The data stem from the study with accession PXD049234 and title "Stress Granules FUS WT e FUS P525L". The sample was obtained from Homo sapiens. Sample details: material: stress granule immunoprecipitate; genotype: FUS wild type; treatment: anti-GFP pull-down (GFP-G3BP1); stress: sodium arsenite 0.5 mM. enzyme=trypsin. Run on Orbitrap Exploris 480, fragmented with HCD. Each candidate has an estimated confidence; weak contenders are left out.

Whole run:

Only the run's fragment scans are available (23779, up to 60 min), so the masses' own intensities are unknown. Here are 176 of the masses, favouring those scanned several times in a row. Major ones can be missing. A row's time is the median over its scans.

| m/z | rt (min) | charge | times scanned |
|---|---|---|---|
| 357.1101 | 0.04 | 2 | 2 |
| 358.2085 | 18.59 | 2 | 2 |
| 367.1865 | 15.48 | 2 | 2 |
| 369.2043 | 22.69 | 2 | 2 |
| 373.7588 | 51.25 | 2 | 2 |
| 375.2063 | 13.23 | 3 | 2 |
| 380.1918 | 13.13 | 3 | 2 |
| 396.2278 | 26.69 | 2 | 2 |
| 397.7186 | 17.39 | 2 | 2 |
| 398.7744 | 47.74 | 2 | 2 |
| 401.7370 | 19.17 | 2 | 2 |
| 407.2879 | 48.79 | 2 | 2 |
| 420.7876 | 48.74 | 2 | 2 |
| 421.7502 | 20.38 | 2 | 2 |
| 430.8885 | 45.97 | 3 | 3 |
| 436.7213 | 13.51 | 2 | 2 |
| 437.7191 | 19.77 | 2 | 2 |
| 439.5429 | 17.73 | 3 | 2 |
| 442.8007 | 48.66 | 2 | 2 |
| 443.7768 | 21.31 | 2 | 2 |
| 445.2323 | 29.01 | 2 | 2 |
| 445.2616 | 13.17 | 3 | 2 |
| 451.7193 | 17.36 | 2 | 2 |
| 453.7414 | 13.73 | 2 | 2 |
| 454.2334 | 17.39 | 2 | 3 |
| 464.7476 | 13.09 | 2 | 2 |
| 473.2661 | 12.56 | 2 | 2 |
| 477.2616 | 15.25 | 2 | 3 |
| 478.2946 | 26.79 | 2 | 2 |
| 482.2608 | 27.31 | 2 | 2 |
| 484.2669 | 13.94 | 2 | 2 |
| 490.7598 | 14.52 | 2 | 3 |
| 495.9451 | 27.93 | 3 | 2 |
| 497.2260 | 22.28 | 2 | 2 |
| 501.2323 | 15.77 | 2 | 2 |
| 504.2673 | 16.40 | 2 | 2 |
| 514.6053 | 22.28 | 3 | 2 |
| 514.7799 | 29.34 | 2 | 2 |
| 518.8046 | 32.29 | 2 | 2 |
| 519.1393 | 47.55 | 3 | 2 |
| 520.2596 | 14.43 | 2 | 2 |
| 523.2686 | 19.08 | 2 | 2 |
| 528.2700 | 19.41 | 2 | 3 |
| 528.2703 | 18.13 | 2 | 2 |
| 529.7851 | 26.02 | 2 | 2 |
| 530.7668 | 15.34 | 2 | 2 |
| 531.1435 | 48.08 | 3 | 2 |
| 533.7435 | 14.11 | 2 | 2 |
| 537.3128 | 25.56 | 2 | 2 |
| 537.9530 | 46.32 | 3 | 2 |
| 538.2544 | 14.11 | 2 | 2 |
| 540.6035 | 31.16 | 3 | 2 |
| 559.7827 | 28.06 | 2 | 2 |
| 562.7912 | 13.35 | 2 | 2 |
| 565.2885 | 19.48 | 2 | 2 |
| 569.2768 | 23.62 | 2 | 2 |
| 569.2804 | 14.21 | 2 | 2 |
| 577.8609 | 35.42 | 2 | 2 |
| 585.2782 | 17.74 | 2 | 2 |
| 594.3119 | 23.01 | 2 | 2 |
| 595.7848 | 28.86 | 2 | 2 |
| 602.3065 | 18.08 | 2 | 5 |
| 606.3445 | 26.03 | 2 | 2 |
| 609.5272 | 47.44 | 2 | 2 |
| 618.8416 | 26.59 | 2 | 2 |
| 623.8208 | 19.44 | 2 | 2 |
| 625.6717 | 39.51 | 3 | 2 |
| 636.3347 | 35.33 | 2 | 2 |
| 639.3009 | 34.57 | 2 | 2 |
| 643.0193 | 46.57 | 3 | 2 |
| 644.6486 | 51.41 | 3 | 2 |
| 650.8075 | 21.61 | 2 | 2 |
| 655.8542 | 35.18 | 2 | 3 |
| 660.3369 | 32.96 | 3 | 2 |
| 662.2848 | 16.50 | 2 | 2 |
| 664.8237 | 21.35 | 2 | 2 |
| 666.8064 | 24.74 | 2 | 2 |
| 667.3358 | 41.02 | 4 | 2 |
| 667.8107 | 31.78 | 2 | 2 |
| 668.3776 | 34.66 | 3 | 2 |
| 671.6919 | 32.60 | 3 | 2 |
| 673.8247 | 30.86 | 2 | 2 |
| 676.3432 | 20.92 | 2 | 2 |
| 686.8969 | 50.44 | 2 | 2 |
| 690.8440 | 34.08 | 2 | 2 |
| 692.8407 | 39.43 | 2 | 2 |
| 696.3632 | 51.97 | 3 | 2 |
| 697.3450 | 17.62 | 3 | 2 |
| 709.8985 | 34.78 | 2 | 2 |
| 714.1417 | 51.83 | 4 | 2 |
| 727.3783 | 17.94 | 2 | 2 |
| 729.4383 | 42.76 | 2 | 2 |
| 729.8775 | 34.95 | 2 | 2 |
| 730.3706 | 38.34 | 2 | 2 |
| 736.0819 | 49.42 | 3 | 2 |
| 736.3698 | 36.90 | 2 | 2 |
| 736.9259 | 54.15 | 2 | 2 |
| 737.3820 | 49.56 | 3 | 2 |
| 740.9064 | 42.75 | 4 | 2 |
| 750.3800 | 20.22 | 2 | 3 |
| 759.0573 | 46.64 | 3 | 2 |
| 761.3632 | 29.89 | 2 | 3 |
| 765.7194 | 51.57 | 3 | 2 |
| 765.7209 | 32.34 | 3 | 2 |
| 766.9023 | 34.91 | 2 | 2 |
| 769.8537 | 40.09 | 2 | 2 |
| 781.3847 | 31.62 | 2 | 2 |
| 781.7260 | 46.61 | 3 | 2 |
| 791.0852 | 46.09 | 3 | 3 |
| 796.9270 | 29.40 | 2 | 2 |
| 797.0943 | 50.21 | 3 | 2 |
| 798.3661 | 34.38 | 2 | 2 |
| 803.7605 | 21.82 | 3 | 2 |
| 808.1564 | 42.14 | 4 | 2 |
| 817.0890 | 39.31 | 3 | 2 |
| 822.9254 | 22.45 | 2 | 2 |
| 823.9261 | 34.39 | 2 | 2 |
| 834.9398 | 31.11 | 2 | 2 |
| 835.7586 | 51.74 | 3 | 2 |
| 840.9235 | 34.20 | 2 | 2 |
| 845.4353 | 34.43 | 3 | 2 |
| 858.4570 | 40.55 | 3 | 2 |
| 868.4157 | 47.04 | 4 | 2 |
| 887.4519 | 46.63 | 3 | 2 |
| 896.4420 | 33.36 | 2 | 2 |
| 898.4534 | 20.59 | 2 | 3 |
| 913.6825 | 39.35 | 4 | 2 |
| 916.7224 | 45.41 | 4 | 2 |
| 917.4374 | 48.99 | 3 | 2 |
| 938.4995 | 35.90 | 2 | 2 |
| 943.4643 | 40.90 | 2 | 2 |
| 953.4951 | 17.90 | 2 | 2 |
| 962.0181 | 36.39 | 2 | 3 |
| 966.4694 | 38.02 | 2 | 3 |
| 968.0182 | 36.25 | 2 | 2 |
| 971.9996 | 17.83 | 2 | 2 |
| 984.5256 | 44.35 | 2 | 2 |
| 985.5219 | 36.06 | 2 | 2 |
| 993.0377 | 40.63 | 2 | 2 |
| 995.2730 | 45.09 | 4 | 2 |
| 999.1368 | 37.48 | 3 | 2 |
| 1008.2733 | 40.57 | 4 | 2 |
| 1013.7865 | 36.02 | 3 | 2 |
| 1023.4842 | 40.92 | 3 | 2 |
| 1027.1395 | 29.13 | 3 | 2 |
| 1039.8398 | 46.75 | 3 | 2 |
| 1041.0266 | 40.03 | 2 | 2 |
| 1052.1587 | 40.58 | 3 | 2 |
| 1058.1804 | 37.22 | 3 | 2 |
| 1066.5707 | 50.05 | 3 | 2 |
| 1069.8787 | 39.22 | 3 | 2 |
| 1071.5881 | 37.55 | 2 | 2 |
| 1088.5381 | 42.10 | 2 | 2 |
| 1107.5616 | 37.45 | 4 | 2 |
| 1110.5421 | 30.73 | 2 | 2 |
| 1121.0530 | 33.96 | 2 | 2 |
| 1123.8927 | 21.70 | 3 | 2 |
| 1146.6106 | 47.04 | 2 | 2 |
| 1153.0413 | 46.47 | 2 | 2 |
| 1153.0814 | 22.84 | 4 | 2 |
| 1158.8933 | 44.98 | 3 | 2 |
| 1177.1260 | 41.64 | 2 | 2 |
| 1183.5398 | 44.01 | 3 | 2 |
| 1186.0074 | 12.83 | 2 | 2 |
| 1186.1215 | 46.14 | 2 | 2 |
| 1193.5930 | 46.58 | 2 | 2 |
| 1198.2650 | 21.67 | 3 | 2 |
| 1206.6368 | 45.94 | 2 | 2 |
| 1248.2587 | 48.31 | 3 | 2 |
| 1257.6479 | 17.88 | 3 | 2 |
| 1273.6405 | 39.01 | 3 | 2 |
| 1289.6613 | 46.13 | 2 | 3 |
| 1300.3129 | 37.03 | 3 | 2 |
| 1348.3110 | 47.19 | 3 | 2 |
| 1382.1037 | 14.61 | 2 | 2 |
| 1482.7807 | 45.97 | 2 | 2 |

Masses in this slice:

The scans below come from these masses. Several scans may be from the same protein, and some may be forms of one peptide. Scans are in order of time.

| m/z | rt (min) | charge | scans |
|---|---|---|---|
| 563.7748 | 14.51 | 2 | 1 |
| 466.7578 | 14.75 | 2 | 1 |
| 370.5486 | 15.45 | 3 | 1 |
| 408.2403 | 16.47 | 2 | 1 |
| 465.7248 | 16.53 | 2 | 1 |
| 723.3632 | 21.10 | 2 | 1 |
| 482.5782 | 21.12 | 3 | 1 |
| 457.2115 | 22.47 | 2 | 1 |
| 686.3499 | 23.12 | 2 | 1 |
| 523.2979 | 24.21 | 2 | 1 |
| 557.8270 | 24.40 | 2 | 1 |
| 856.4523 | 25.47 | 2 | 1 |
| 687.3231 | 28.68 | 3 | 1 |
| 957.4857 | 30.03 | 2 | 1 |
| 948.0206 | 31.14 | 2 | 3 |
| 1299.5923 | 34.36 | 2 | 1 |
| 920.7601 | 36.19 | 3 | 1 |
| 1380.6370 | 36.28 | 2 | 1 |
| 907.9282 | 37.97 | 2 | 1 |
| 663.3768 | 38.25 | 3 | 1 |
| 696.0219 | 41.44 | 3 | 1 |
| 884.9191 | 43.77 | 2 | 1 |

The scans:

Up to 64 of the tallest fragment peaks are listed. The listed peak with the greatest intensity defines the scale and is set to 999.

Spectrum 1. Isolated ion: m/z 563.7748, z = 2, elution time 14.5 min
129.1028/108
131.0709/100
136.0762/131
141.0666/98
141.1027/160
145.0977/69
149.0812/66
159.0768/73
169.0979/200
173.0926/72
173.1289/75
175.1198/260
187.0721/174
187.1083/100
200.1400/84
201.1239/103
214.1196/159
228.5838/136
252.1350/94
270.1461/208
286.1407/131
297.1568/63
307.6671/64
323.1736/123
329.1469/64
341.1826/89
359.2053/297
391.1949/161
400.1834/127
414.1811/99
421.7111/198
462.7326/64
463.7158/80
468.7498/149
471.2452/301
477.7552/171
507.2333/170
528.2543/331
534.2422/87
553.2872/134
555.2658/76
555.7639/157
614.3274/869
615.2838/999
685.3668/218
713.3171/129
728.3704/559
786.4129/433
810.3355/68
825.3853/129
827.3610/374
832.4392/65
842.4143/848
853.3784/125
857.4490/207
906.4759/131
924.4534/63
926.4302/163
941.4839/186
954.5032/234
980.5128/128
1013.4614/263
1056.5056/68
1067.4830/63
Shortlist:
1. ISVNC(cam)GHPSR (prob. 99%)
Assignments: 827.36 y7, 359.21 y3, 1013.46 y9, 175.12 y1, 507.23 y9^2, 926.43 y8, 553.29 y5, 713.32 y6, 201.12 b2, 414.18 y7^2, 463.72 y8^2, 555.27 precursor-NH3^2, 173.13 a2, 810.34 y7-NH3

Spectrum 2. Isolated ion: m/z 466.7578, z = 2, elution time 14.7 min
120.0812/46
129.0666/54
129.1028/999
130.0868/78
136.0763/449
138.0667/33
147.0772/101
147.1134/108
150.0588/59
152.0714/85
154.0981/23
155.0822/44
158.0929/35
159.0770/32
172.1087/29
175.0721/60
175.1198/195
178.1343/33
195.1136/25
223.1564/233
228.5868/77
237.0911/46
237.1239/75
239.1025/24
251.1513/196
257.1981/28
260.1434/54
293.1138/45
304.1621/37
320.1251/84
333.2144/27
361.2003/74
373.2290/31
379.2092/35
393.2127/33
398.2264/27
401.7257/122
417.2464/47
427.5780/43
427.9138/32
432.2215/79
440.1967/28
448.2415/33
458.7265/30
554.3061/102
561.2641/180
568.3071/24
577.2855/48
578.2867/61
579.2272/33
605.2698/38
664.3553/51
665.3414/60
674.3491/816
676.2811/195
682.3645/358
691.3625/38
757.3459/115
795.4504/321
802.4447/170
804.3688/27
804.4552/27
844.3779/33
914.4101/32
Shortlist:
1. HLQHLER (prob. 98%)
Assignments: 682.36 y5, 795.45 y6, 223.16 a2, 251.15 b2, 175.12 y1, 554.31 y4, 361.20 b3-H2O, 665.34 y5-NH3, 664.36 y5-H2O, 417.25 y3, 304.16 y2, 158.09 y1-NH3, 379.21 b3, 398.23 y6^2

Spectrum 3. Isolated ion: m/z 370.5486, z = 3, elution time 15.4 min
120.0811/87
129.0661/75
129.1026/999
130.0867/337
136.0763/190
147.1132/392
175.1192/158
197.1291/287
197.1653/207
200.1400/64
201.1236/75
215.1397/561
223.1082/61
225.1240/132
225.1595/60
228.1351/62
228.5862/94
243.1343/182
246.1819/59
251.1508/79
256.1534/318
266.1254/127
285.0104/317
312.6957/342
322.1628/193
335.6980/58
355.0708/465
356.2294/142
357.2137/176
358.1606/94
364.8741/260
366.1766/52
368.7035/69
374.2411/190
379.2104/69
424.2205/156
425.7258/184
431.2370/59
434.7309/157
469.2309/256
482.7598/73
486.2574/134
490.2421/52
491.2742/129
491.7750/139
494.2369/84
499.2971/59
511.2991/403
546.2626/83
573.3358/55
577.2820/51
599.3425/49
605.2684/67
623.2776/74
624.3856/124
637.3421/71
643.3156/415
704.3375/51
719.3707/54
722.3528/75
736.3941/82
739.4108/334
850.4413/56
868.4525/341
Shortlist:
1. KIEDLHQVK (prob. 99%)
Assignments: 129.10 y1-H2O, 215.14 internal IE-CO, 511.30 y4, 147.11 y1, 312.70 y5^2, 868.45 y7, 130.09 y1-NH3, 739.41 y6, 256.15 y4^2, 364.87 precursor-NH3^3, 469.23 b4-NH3, 374.24 y3, 425.73 y7-H2O^2, 243.13 internal IE, 357.21 y3-NH3, 434.73 y7^2, 424.22 b7-NH3^2, 356.23 y3-H2O, 491.78 y8^2 iso1, 486.26 b4, 225.12 internal IE-H2O, 491.27 y8^2, 266.13 internal HQ, 624.39 y5, 358.16 internal IED, 494.24 internal DLHQ, 736.39 b6, 251.15 internal LH, 482.76 y8-NH3^2, 379.21 internal LHQ, 368.70 b6^2, 200.14 internal QV-CO, 228.14 internal QV, 225.16 b2-NH3, 246.18 y2, 850.44 y7-H2O, 719.37 b6-NH3, 366.18 internal DLH, 599.34 b5

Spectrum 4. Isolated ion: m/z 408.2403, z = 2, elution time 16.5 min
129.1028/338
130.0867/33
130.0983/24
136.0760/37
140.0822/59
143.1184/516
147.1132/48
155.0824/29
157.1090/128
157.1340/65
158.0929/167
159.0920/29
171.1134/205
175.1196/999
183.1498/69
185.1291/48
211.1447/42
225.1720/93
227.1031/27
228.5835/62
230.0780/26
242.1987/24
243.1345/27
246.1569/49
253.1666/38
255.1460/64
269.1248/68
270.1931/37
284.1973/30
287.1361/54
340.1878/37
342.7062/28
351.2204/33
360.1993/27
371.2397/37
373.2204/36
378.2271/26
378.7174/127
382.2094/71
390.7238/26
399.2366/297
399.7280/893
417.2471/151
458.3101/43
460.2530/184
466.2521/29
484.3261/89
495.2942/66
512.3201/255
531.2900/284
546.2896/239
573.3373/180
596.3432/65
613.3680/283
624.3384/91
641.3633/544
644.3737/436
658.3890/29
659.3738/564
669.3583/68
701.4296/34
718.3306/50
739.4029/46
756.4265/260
Shortlist:
1. NGVKIER (prob. 55%)
2. another sequence or form (prob. 45%)
Assignments: 175.12 y1, 399.73 precursor-NH3^2, 641.36 b6, 399.24 b4, 613.37 a6, 512.32 b5, 158.09 y1-NH3, 417.25 y3, 157.11 y1-H2O, 624.34 b6-NH3, 484.33 a5, 382.21 b4-NH3, 495.29 b5-NH3, 287.14 y2-NH3, 371.24 a4, 701.43 y6, 351.22 y6^2, 342.71 y6-NH3^2, 243.13 internal IE

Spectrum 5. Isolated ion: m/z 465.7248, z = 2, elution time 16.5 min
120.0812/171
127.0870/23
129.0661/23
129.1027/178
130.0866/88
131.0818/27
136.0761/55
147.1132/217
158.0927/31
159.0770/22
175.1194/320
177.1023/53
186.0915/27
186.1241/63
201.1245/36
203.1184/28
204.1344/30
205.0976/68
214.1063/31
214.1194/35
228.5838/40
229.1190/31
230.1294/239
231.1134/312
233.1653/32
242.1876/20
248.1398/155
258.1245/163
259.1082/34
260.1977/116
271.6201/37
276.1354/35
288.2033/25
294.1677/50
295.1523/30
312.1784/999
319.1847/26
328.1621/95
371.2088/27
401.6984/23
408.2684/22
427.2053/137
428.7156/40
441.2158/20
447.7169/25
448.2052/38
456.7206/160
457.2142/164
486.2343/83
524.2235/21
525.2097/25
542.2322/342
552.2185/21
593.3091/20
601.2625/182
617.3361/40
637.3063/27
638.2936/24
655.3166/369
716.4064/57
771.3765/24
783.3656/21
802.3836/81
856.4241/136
Shortlist:
1. QFLDDHR (prob. 99%)
Assignments: 312.18 y2, 655.32 y5, 542.23 y4, 175.12 y1, 601.26 b5-H2O, 120.08 F immonium, 457.21 precursor-NH3^2, 258.12 b2-H2O, 456.72 precursor-H2O^2, 248.14 a2, 427.21 y3, 328.16 y5^2, 486.23 b4-H2O, 802.38 y6, 294.17 y2-H2O, 271.62 y4^2, 201.12 internal LD-CO, 276.14 b2, 259.11 b2-NH3, 158.09 y1-NH3, 229.12 internal LD, 295.15 y2-NH3, 637.31 y5-H2O, 371.21 b3-H2O, 525.21 y4-NH3, 638.29 y5-NH3, 401.70 y6^2, 524.22 y4-H2O

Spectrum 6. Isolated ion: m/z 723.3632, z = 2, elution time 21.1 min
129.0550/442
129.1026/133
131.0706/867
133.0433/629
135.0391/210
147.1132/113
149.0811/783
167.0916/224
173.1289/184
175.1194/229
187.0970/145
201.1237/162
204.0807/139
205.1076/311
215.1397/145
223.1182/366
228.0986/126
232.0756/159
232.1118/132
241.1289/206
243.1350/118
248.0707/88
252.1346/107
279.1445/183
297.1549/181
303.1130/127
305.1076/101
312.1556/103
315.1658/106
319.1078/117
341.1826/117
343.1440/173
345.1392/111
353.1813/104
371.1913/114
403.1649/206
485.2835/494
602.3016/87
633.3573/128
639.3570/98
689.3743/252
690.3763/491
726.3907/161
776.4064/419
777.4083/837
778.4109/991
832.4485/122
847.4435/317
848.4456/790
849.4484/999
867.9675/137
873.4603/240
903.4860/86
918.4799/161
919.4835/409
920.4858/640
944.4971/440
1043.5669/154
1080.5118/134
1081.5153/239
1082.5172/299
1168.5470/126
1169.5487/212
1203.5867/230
Shortlist:
1. LEC(cam)VAFSHQNLK (prob. 90%)
Assignments: 133.04 C(cam) immonium, 944.50 y8, 873.46 y7, 1203.59 y10, 403.16 b3, 726.39 y6, 1043.57 y9, 215.14 a2, 129.10 y1-H2O, 243.14 b2, 147.11 y1, 639.36 y5, 602.30 y10^2

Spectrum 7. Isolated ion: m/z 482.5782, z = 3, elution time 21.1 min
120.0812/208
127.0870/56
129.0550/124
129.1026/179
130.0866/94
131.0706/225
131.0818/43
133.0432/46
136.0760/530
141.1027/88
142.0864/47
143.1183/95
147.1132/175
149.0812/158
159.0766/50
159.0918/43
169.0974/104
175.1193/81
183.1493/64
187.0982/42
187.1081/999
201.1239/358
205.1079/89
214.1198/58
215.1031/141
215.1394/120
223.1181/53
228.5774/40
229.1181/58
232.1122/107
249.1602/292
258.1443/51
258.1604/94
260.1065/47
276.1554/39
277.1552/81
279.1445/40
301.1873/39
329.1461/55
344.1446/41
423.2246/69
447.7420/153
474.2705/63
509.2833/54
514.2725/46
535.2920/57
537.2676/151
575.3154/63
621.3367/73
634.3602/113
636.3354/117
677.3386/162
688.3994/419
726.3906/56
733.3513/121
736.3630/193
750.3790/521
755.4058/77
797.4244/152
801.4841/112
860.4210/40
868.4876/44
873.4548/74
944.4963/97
Same neutral mass as scan 6, at another charge and at about the same time. Shared peaks include that scan's y1, y6, y7 and y8.
Shortlist:
1. LEC(cam)VAFSHQNLK (prob. 90%)
Assignments: 120.08 F immonium, 129.10 y1-H2O, 147.11 y1, 215.14 a2, 944.50 y8, 130.09 y1-NH3, 873.45 y7, 726.39 y6, 133.04 C(cam) immonium

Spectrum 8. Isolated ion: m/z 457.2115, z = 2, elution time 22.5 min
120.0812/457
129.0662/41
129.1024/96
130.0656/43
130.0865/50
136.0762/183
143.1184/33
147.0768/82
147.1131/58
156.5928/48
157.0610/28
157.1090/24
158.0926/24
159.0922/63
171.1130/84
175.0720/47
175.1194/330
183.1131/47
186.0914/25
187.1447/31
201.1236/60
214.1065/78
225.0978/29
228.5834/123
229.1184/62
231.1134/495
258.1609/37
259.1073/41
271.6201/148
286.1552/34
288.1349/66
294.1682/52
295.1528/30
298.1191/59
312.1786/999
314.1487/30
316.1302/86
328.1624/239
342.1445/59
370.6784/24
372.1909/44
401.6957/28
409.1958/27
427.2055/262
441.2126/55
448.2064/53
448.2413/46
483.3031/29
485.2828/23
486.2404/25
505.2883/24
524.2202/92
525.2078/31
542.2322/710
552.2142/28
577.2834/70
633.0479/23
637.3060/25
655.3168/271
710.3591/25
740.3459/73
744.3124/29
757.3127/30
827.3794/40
Relative to scan 5, the neutral mass is about 17.03 Da lighter. Shared peaks include scan 5's y1, y2, y3, y4, y4^2, y5, y5^2 and y6^2. Moved by the same mass: scan 5's b2 to 259.11.
Shortlist:
1. (pyro)-QFLDDHR (prob. 99%)
Assignments: 312.18 y2, 542.23 y4, 231.11 a2, 120.08 F immonium, 175.12 y1, 655.32 y5, 427.21 y3, 328.16 y5^2, 271.62 y4^2, 524.22 y4-H2O, 229.12 internal LD, 201.12 internal LD-CO, 448.21 precursor-H2O^2, 294.17 y2-H2O, 372.19 b3, 259.11 b2, 525.21 y4-NH3, 295.15 y2-NH3, 401.70 y6^2, 409.20 y3-H2O, 637.31 y5-H2O, 157.11 y1-H2O, 158.09 y1-NH3

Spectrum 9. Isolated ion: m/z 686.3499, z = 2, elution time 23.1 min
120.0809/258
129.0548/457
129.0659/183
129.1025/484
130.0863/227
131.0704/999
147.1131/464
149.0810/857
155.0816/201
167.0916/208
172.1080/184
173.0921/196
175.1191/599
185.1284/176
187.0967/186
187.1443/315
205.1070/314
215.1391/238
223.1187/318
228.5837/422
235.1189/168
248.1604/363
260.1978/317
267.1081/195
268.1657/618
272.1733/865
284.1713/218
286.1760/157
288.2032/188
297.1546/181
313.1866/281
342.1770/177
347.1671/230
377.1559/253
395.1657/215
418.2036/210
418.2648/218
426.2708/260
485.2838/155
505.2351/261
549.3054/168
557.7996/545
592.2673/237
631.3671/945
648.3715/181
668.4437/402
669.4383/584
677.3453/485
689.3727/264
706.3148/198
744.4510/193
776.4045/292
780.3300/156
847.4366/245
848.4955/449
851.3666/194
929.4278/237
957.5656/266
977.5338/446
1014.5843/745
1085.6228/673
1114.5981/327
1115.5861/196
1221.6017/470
Shortlist:
1. EQHESIVMGLTK (prob. 99%)
Assignments: 557.80 y10^2, 677.35 precursor-H2O^2, 129.10 y1-H2O, 147.11 y1, 848.50 y8, 977.53 y9, 248.16 y2, 1114.60 y10, 377.16 b3-H2O, 130.09 y1-NH3, 418.26 y4, 395.17 b3, 706.31 b6-H2O, 648.37 y6, 549.31 y5

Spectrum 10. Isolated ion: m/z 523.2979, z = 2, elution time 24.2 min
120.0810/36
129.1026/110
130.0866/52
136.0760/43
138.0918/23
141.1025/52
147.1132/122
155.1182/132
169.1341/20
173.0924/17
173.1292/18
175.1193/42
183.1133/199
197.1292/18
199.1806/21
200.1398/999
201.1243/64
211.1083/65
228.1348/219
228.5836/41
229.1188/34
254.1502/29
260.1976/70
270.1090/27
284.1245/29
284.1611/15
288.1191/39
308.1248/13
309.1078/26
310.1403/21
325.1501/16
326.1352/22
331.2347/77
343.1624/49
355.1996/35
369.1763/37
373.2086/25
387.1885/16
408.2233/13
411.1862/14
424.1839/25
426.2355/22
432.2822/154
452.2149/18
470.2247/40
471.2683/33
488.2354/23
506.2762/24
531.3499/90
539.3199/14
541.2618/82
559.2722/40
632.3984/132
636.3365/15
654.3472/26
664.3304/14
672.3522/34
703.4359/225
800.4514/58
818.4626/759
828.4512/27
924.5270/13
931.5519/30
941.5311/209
Shortlist:
1. NLDATVTALK (prob. 99%)
Assignments: 200.14 a2, 818.46 y8, 703.44 y7, 228.13 b2, 183.11 internal TV-H2O, 432.28 y4, 632.40 y6, 147.11 y1, 129.10 y1-H2O, 531.35 y5, 331.23 y3, 260.20 y2, 211.11 b2-NH3, 201.12 internal TV, 800.45 y8-H2O, 130.09 y1-NH3, 343.16 b3, 288.12 internal DAT, 229.12 internal LD, 931.55 y9, 270.11 internal DAT-H2O, 373.21 internal ATVT, 326.14 b3-NH3, 173.13 internal TV-CO, 173.09 internal AT, 325.15 b3-H2O, 387.19 internal DATV

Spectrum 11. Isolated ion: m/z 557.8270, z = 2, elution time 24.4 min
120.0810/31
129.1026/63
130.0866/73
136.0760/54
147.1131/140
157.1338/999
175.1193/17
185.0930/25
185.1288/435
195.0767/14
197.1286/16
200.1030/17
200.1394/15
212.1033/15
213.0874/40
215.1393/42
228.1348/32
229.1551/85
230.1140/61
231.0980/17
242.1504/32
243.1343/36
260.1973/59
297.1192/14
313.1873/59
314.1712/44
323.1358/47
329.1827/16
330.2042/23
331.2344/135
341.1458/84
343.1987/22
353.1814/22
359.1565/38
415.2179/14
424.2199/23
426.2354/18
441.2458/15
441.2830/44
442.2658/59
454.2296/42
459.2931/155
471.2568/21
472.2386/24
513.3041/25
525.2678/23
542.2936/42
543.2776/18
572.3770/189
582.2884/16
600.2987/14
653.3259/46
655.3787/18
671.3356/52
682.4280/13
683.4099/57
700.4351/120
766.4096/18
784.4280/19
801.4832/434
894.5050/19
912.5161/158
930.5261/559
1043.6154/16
Shortlist:
1. ALETQIQALK (prob. 99%)
Assignments: 157.13 a2, 930.53 y8, 185.13 b2, 801.48 y7, 572.38 y5, 912.52 y8-H2O, 459.29 y4, 147.11 y1, 331.23 y3, 700.44 y6, 341.15 internal ETQ-H2O, 130.09 y1-NH3, 129.10 y1-H2O, 230.11 internal TQ, 313.19 internal IQA, 260.20 y2, 442.27 y4-NH3, 683.41 y6-NH3, 441.28 y4-H2O, 314.17 b3, 215.14 internal LE-CO, 213.09 internal ET-H2O, 359.16 internal ETQ, 243.13 internal LE, 242.15 internal QI, 513.30 y9-H2O^2, 472.24 internal LETQ, 525.27 b5-H2O, 343.20 internal TQI, 471.26 internal TQIQ, 784.43 b7, 766.41 b7-H2O, 543.28 b5, 231.10 internal ET, 200.10 internal QA, 1043.62 y9, 441.25 internal QIQA, 212.10 internal TQ-H2O, 415.22 b4

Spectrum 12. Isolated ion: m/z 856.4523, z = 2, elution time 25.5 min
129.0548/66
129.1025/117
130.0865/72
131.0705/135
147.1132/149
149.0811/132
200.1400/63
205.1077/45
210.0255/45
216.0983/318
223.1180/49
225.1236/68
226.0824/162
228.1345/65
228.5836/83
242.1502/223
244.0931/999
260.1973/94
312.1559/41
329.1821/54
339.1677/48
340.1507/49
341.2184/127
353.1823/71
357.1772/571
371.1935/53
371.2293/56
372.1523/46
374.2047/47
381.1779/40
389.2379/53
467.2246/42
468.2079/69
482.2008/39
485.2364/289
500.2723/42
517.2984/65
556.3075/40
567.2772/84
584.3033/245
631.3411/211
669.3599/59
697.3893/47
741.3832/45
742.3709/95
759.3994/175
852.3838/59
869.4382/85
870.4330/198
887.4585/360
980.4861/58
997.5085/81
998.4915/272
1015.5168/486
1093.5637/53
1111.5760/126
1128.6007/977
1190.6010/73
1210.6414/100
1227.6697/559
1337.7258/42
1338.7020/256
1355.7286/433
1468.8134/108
Shortlist:
1. NEIQVLQQQNQELK (prob. 99%)
Assignments: 244.09 b2, 1128.60 y9, 357.18 b3, 1227.67 y10, 1015.52 y8, 1355.73 y11, 887.46 y7, 216.10 a2, 485.24 b4, 998.49 y8-NH3, 1338.70 y11-NH3, 584.30 b5, 242.15 internal IQ, 631.34 y5, 870.43 y7-NH3, 759.40 y6, 226.08 b2-H2O, 147.11 y1, 341.22 internal IQV, 1111.58 y9-NH3, 129.10 y1-H2O, 1468.81 y12, 1210.64 y10-NH3, 742.37 y6-NH3, 260.20 y2, 567.28 b5-NH3, 997.51 y8-H2O, 130.09 y1-NH3, 353.18 internal EIQ-H2O, 468.21 b4-NH3, 517.30 y4, 228.13 internal QV, 200.14 internal QV-CO, 669.36 y11-H2O^2, 371.23 y3-H2O, 329.18 a3, 371.19 internal EIQ, 389.24 y3, 340.15 b3-NH3, 339.17 b3-H2O, 697.39 b6, 372.15 internal NQE, 741.38 y6-H2O, 1337.73 y11-H2O, 500.27 y4-NH3, 467.22 b4-H2O, 556.31 a5

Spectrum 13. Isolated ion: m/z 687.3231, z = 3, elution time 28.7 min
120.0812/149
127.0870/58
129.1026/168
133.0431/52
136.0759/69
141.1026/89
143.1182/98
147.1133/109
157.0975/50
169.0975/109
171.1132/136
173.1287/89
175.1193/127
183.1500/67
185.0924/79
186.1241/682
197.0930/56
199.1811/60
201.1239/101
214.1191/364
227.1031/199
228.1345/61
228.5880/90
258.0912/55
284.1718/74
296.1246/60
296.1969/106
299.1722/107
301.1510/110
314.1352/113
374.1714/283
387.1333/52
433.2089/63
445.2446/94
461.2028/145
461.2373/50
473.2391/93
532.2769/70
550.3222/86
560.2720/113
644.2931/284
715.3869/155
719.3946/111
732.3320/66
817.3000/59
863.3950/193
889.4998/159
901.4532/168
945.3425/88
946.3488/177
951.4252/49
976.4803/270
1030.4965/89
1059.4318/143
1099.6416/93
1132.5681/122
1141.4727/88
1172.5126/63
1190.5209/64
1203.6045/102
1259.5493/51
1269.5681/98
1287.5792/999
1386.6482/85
Shortlist:
1. NVSPEFVPC(cam)EGEGGFGLHK (prob. 99%)
Assignments: 1287.58 y12, 186.12 a2, 214.12 b2, 644.29 y12^2, 374.17 internal PEF, 227.10 internal PE, 129.10 y1-H2O, 901.45 y9, 715.39 y7, 120.08 F immonium, 461.20 internal SPEF, 171.11 internal GL, 314.14 internal SPE, 301.15 b3, 147.11 y1, 143.12 internal GL-CO, 1269.57 y12-H2O, 473.24 internal PEFV, 1030.50 y10, 1386.65 y13, 185.09 internal SP, 284.17 y2, 1190.52 y11, 1172.51 y11-H2O, 296.12 internal SPE-H2O, 197.09 b2-NH3, 258.09 internal PC(cam), 387.13 internal PC(cam)E, 133.04 C(cam) immonium, 157.10 internal SP-CO

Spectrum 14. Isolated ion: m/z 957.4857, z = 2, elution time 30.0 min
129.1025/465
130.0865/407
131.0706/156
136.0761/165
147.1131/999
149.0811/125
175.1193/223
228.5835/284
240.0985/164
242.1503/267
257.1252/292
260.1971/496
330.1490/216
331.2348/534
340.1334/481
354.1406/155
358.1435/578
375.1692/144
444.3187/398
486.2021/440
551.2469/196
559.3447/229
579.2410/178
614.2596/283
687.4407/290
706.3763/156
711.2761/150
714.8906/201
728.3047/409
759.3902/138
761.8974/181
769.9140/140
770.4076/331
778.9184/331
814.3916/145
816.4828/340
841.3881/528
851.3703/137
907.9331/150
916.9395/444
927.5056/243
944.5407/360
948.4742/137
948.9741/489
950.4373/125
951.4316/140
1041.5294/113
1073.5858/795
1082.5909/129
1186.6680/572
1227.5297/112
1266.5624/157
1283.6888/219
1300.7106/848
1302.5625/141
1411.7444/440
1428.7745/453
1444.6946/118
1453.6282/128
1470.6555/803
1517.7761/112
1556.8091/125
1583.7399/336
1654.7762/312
Shortlist:
1. C(pyrocam)TIQQNLEQEKDIAIK (prob. 70%)
2. another sequence or form (prob. 30%)
Assignments: 147.11 y1, 1300.71 y11, 1470.66 b12, 1073.59 y9, 358.14 b3, 1186.67 y10, 331.23 y3, 841.39 b7, 260.20 y2, 948.97 precursor-NH3^2, 340.13 b3-H2O, 129.10 y1-H2O, 1428.77 y12, 1411.74 y12-NH3, 486.20 b4, 728.30 b6, 130.09 y1-NH3, 444.32 y4, 944.54 y8, 816.48 y7, 1583.74 b13, 770.41 y13-NH3^2, 778.92 y13^2, 1654.78 b14, 257.13 internal QQ, 687.44 y6, 614.26 b5, 242.15 internal IQ, 559.34 y5, 1283.69 y11-NH3, 330.15 a3, 714.89 y12^2, 706.38 y12-NH3^2, 711.28 b6-NH3, 769.91 y13-H2O^2, 948.47 precursor-H2O^2, 1453.63 b12-NH3, 1227.53 b10

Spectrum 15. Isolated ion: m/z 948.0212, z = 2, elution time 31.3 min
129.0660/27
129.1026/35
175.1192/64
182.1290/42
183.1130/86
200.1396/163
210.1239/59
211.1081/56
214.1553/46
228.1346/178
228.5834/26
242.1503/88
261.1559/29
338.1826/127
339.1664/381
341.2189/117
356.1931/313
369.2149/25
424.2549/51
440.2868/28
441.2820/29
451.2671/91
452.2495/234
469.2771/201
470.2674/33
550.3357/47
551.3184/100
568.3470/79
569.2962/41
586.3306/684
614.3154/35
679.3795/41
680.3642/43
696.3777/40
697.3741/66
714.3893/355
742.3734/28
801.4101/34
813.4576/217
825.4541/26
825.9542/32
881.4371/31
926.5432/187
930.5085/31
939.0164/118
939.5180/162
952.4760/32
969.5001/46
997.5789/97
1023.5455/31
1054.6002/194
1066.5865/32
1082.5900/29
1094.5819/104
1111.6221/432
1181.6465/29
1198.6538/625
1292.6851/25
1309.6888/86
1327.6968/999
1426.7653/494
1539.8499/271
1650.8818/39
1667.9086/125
Shortlist: unassigned

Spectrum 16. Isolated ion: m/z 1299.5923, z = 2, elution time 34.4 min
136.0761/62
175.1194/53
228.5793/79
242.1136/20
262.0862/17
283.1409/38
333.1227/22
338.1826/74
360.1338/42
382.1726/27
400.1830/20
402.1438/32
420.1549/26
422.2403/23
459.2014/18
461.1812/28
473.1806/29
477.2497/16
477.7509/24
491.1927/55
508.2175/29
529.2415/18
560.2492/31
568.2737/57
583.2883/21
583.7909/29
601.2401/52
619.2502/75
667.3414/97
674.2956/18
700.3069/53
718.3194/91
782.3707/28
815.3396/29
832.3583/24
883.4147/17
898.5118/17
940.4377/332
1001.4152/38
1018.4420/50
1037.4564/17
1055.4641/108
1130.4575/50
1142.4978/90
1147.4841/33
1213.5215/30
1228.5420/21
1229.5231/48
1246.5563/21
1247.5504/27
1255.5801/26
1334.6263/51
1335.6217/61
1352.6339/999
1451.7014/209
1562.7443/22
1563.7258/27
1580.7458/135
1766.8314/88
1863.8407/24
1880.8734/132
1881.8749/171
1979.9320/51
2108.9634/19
Shortlist:
1. SATC(cam)AQVNWEVPLSN(deam)GTDVTEYR (prob. 99%)
Assignments: 1352.63 y12, 940.44 y8, 1451.70 y13, 1881.87 y16 iso1, 1580.75 y14, 1880.87 y16, 1055.46 y9, 667.34 y5, 718.32 b7, 1142.50 y10, 1766.83 y15, 619.25 b6, 338.18 y2, 136.08 Y immonium, 1335.62 y12-H2O iso1, 568.27 y4, 491.19 b5, 175.12 y1, 700.31 b7-H2O, 601.24 b6-H2O, 1979.93 y17, 1334.63 y12-H2O, 1018.44 b9, 1130.46 b10-NH3, 1229.52 b11-NH3, 360.13 internal C(cam)AQ, 1001.42 b9-NH3, 1147.48 b10, 402.14 b4-H2O, 815.34 b8-NH3, 473.18 b5-H2O, 461.18 internal TC(cam)AQ, 782.37 y6, 1563.73 y14-NH3, 1247.55 b11 iso1, 420.15 b4, 1255.58 y11, 1863.84 y16-NH3, 832.36 b8, 1562.74 y14-H2O, 333.12 internal ATC(cam), 1228.54 b11-H2O, 1246.56 b11, 242.11 b3-H2O, 529.24 internal VNWE, 459.20 internal C(cam)AQV, 262.09 internal TC(cam), 1037.46 y9-H2O, 883.41 y7

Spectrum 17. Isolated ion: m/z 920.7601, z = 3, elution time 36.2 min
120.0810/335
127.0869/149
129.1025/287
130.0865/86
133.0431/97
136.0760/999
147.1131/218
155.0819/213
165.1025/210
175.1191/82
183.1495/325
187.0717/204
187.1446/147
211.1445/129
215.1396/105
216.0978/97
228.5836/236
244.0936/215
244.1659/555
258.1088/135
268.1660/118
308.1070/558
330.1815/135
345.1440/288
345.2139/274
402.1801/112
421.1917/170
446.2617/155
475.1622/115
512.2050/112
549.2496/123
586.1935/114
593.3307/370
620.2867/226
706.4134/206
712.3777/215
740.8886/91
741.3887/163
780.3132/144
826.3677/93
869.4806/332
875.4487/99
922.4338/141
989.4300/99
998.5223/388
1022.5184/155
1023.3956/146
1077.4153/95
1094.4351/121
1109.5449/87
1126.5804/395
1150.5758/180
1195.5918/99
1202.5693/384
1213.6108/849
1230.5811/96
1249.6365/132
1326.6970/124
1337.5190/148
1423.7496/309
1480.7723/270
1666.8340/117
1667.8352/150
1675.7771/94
Shortlist:
1. FC(cam)IQAC(cam)NEAGEGPLSQEYIFTTPK (prob. 99%)
Assignments: 136.08 Y immonium, 1213.61 y10, 308.11 b2, 244.17 y2, 1126.58 y9, 998.52 y8, 593.33 y5, 120.08 F immonium, 869.48 y7, 183.15 internal PL-CO, 1423.75 y12, 345.14 internal SQE, 129.10 y1-H2O, 345.21 y3, 1480.77 y13, 620.29 b5, 147.11 y1, 244.09 internal NE, 712.38 y12^2, 155.08 internal GP, 706.41 y6, 187.07 internal GE, 421.19 b3, 741.39 y13^2 iso1, 446.26 y4, 1667.84 y15 iso1, 127.09 internal GP-CO, 1337.52 b12, 1023.40 b8, 780.31 b6, 258.11 internal QE, 211.14 internal PL, 1326.70 y11, 549.25 b4, 1094.44 b9, 268.17 internal GPL, 1666.83 y15, 475.16 internal AC(cam)NE, 402.18 internal C(cam)IQ, 1195.59 y10-H2O, 216.10 internal SQ, 133.04 C(cam) immonium, 1077.42 b9-NH3, 740.89 y13^2, 1109.54 y9-NH3, 130.09 y1-NH3

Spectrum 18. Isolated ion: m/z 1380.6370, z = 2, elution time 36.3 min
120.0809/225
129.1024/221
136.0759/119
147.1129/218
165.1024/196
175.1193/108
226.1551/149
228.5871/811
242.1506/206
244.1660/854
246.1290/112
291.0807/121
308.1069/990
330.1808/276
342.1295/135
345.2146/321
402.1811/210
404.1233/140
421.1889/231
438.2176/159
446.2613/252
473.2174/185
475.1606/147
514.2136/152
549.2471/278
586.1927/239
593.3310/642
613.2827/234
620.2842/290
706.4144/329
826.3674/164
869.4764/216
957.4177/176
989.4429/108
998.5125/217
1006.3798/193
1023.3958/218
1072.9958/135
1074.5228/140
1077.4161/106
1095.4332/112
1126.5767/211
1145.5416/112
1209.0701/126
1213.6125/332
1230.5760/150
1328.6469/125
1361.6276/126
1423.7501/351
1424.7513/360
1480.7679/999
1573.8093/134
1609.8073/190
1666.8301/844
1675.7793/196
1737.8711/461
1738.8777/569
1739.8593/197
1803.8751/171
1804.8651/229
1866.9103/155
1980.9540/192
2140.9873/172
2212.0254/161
The same neutral mass as scan 17, in a different charge state and at about the same time. Recurring here: that scan's y6, y7, y8, y9, y10, y12, y13 and y15.
Shortlist:
1. FC(cam)IQAC(cam)NEAGEGPLSQEYIFTTPK (prob. 99%)
Assignments: 1480.77 y13, 308.11 b2, 244.17 y2, 1666.83 y15, 593.33 y5, 1738.88 y16 iso1, 1737.87 y16, 1424.75 y12 iso1, 1423.75 y12, 1213.61 y10, 706.41 y6, 345.21 y3, 620.28 b5, 549.25 b4, 446.26 y4, 421.19 b3, 120.08 F immonium, 129.10 y1-H2O, 147.11 y1, 1023.40 b8, 998.51 y8, 869.48 y7, 1126.58 y9, 402.18 internal C(cam)IQ, 242.15 internal IQ, 1006.38 b8-NH3, 1980.95 y18, 1609.81 y14, 473.22 internal C(cam)IQA, 2140.99 y19, 2212.03 y20, 1866.91 y17, 226.16 y2-H2O, 475.16 internal AC(cam)NE, 404.12 internal C(cam)NE, 136.08 Y immonium, 1077.42 b9-NH3

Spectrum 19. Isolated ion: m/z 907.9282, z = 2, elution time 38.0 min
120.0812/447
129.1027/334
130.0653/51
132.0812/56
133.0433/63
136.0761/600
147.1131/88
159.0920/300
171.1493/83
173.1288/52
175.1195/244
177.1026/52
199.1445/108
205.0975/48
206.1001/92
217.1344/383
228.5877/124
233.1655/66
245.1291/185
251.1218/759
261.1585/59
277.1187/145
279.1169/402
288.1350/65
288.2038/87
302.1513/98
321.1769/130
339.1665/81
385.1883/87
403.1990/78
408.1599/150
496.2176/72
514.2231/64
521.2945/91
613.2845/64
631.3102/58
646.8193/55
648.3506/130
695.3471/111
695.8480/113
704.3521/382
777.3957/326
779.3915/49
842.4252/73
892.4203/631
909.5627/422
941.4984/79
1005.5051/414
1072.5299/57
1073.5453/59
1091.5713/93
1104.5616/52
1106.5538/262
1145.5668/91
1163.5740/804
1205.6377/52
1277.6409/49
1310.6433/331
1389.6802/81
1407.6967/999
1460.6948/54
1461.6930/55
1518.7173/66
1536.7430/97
Shortlist:
1. MFEPFGTIDEC(cam)TVLR (prob. 99%)
Assignments: 1407.70 y12, 1163.57 y10, 251.12 a2, 892.42 y7, 120.08 F immonium, 1005.51 y8, 279.12 b2, 217.13 internal PF-CO, 704.35 y12^2, 1310.64 y11, 777.40 y6, 1106.55 y9, 175.12 y1, 245.13 internal PF, 408.16 b3, 277.12 internal FE, 648.35 y5, 695.85 y12-H2O^2 iso1, 695.35 y12-H2O^2, 302.15 internal PFG, 1536.74 y13, 1145.57 y10-H2O, 288.20 y2, 1389.68 y12-H2O, 403.20 internal PFGT, 1518.72 y13-H2O, 133.04 C(cam) immonium, 631.31 internal PFGTID, 646.82 y11-H2O^2, 177.10 internal FG-CO, 205.10 internal FG

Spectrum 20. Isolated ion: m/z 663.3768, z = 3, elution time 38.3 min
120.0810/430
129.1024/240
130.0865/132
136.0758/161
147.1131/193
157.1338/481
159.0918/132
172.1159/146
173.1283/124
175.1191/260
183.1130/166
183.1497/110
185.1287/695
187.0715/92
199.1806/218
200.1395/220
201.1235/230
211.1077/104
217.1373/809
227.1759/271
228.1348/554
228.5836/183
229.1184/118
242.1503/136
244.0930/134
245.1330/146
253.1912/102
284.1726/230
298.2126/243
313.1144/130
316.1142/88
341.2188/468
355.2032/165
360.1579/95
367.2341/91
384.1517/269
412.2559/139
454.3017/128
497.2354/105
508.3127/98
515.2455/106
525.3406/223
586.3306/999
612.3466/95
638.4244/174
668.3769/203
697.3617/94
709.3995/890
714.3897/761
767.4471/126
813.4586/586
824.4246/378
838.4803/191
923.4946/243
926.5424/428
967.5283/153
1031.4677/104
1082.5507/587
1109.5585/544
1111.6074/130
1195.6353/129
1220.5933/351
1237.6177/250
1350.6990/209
Shortlist: unknown

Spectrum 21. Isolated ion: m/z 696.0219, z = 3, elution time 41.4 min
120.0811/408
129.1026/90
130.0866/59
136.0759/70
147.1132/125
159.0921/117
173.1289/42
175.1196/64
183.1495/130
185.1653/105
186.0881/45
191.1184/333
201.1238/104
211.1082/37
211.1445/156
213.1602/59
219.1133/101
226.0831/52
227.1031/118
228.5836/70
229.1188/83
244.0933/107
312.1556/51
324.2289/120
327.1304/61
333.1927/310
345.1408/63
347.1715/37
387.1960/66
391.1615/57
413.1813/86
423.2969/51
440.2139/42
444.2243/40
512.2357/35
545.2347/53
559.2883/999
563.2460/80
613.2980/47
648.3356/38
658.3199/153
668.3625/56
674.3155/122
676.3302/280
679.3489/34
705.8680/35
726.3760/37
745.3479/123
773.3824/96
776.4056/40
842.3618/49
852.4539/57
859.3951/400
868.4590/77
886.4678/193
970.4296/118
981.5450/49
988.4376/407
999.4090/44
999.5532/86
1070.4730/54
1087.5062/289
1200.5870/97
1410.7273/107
Shortlist:
1. AFQDTLPLLVENADPEWK (prob. 99%)
Assignments: 559.29 y4, 120.08 F immonium, 988.44 y8, 859.40 y7, 191.12 a2, 333.19 y2, 1087.51 y9, 676.33 b6, 886.47 b8, 211.14 internal LP, 658.32 b6-H2O, 183.15 internal LP-CO, 147.11 y1, 745.35 y6, 674.32 y5, 324.23 internal LPL, 970.43 y8-H2O, 227.10 internal PE, 159.09 W immonium, 1410.73 y12, 244.09 internal QD, 185.17 internal LV-CO, 201.12 internal VE-CO, 219.11 b2, 1200.59 y10, 773.38 b7, 129.10 y1-H2O, 999.55 b9, 413.18 internal PEW, 229.12 internal VE, 563.25 b5, 868.46 b8-H2O, 345.14 internal QDT, 327.13 internal QDT-H2O, 213.16 internal LV, 130.09 y1-NH3, 391.16 internal FQD, 1070.47 y9-NH3, 545.23 b5-H2O, 423.30 internal PLLV, 842.36 y7-NH3, 981.55 b9-H2O, 186.09 internal NA, 444.22 y3-H2O, 648.34 y11-H2O^2, 347.17 b3, 211.11 internal VE-H2O, 705.87 y12^2

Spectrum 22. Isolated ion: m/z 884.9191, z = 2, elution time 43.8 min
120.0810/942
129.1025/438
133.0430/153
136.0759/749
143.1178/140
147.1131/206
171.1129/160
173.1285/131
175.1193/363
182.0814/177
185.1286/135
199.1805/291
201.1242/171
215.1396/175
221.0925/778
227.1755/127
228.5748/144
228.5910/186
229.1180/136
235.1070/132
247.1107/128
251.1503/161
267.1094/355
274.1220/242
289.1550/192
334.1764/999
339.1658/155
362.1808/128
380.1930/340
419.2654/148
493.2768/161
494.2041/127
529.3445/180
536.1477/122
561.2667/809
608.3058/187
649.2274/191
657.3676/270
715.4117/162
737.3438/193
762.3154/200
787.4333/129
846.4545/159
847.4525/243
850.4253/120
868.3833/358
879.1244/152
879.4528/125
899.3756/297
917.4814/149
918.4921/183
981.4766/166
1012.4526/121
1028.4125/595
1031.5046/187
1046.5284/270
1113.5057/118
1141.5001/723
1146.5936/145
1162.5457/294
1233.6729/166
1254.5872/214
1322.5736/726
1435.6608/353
Shortlist:
1. YGIIC(cam)MEDLIHEIY (prob. 99%)
Assignments: 334.18 b3, 561.27 y4, 221.09 b2, 136.08 Y immonium, 1322.57 y10, 1435.66 y11, 380.19 internal IHE, 1162.55 y9, 1031.50 y8, 182.08 y1, 493.28 internal LIHE, 133.04 C(cam) immonium, 787.43 y6, 362.18 internal IHE-H2O, 536.15 internal C(cam)MED

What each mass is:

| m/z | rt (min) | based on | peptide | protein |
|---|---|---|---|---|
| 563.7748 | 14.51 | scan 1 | ISVNC(cam)GHPSR | CEP152 |
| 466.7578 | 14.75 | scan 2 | HLQHLER | CEP152 (or a close relative) |
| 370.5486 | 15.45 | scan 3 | KIEDLHQVK | CEP152 |
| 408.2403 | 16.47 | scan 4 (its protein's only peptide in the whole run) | NGVKIER (uncertain) | ZNF180 (or a close relative), if the peptide is right (rests on one peptide) |
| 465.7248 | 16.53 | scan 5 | QFLDDHR | CEP152 |
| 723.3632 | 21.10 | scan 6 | LEC(cam)VAFSHQNLK | FNDC3A |
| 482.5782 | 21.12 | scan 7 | LEC(cam)VAFSHQNLK | FNDC3A |
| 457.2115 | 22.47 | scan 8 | (pyro)-QFLDDHR | CEP152 |
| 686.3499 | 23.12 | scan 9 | EQHESIVMGLTK | CEP152 |
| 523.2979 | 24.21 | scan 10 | NLDATVTALK | CEP152 |
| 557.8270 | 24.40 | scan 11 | ALETQIQALK | CEP152 |
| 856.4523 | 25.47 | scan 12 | NEIQVLQQQNQELK | CEP152 |
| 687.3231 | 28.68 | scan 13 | NVSPEFVPC(cam)EGEGGFGLHK | CEP152 |
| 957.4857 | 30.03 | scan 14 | C(pyrocam)TIQQNLEQEKDIAIK (uncertain) | CEP152, if the peptide is right |
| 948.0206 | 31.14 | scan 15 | not assigned | - |
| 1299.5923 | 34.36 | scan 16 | SATC(cam)AQVNWEVPLSN(deam)GTDVTEYR | FNDC3A |
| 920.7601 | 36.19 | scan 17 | FC(cam)IQAC(cam)NEAGEGPLSQEYIFTTPK | FNDC3A |
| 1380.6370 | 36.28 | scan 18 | FC(cam)IQAC(cam)NEAGEGPLSQEYIFTTPK | FNDC3A |
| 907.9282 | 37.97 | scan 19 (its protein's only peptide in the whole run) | MFEPFGTIDEC(cam)TVLR | CELF3 (rests on one peptide) |
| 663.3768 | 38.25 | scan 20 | not assigned | - |
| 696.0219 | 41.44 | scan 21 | AFQDTLPLLVENADPEWK | CEP152 |
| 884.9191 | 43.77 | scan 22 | YGIIC(cam)MEDLIHEIY | RPL7 |

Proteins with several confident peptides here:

- Scans 1, 2, 3, 5, 8, 9, 10, 11, 12, 13 and 21: 10 peptides of Centrosomal protein of 152 kDa (CEP152, O94986). These scans cover residues 310-319, 357-368, 380-389, 577-585, 626-639, 981-987, 1097-1114, 1195-1201, 1459-1477 and 1652-1661 of its 1710 residues. 1 of the peptides could also come from a close relative. Scan 14 may belong here too.
- Scans 6, 7, 16, 17 and 18: 3 peptides of Fibronectin type-III domain-containing protein 3A (FNDC3A, Q9Y2H6). These scans cover residues 771-793, 957-968 and 1021-1044 of its 1198 residues.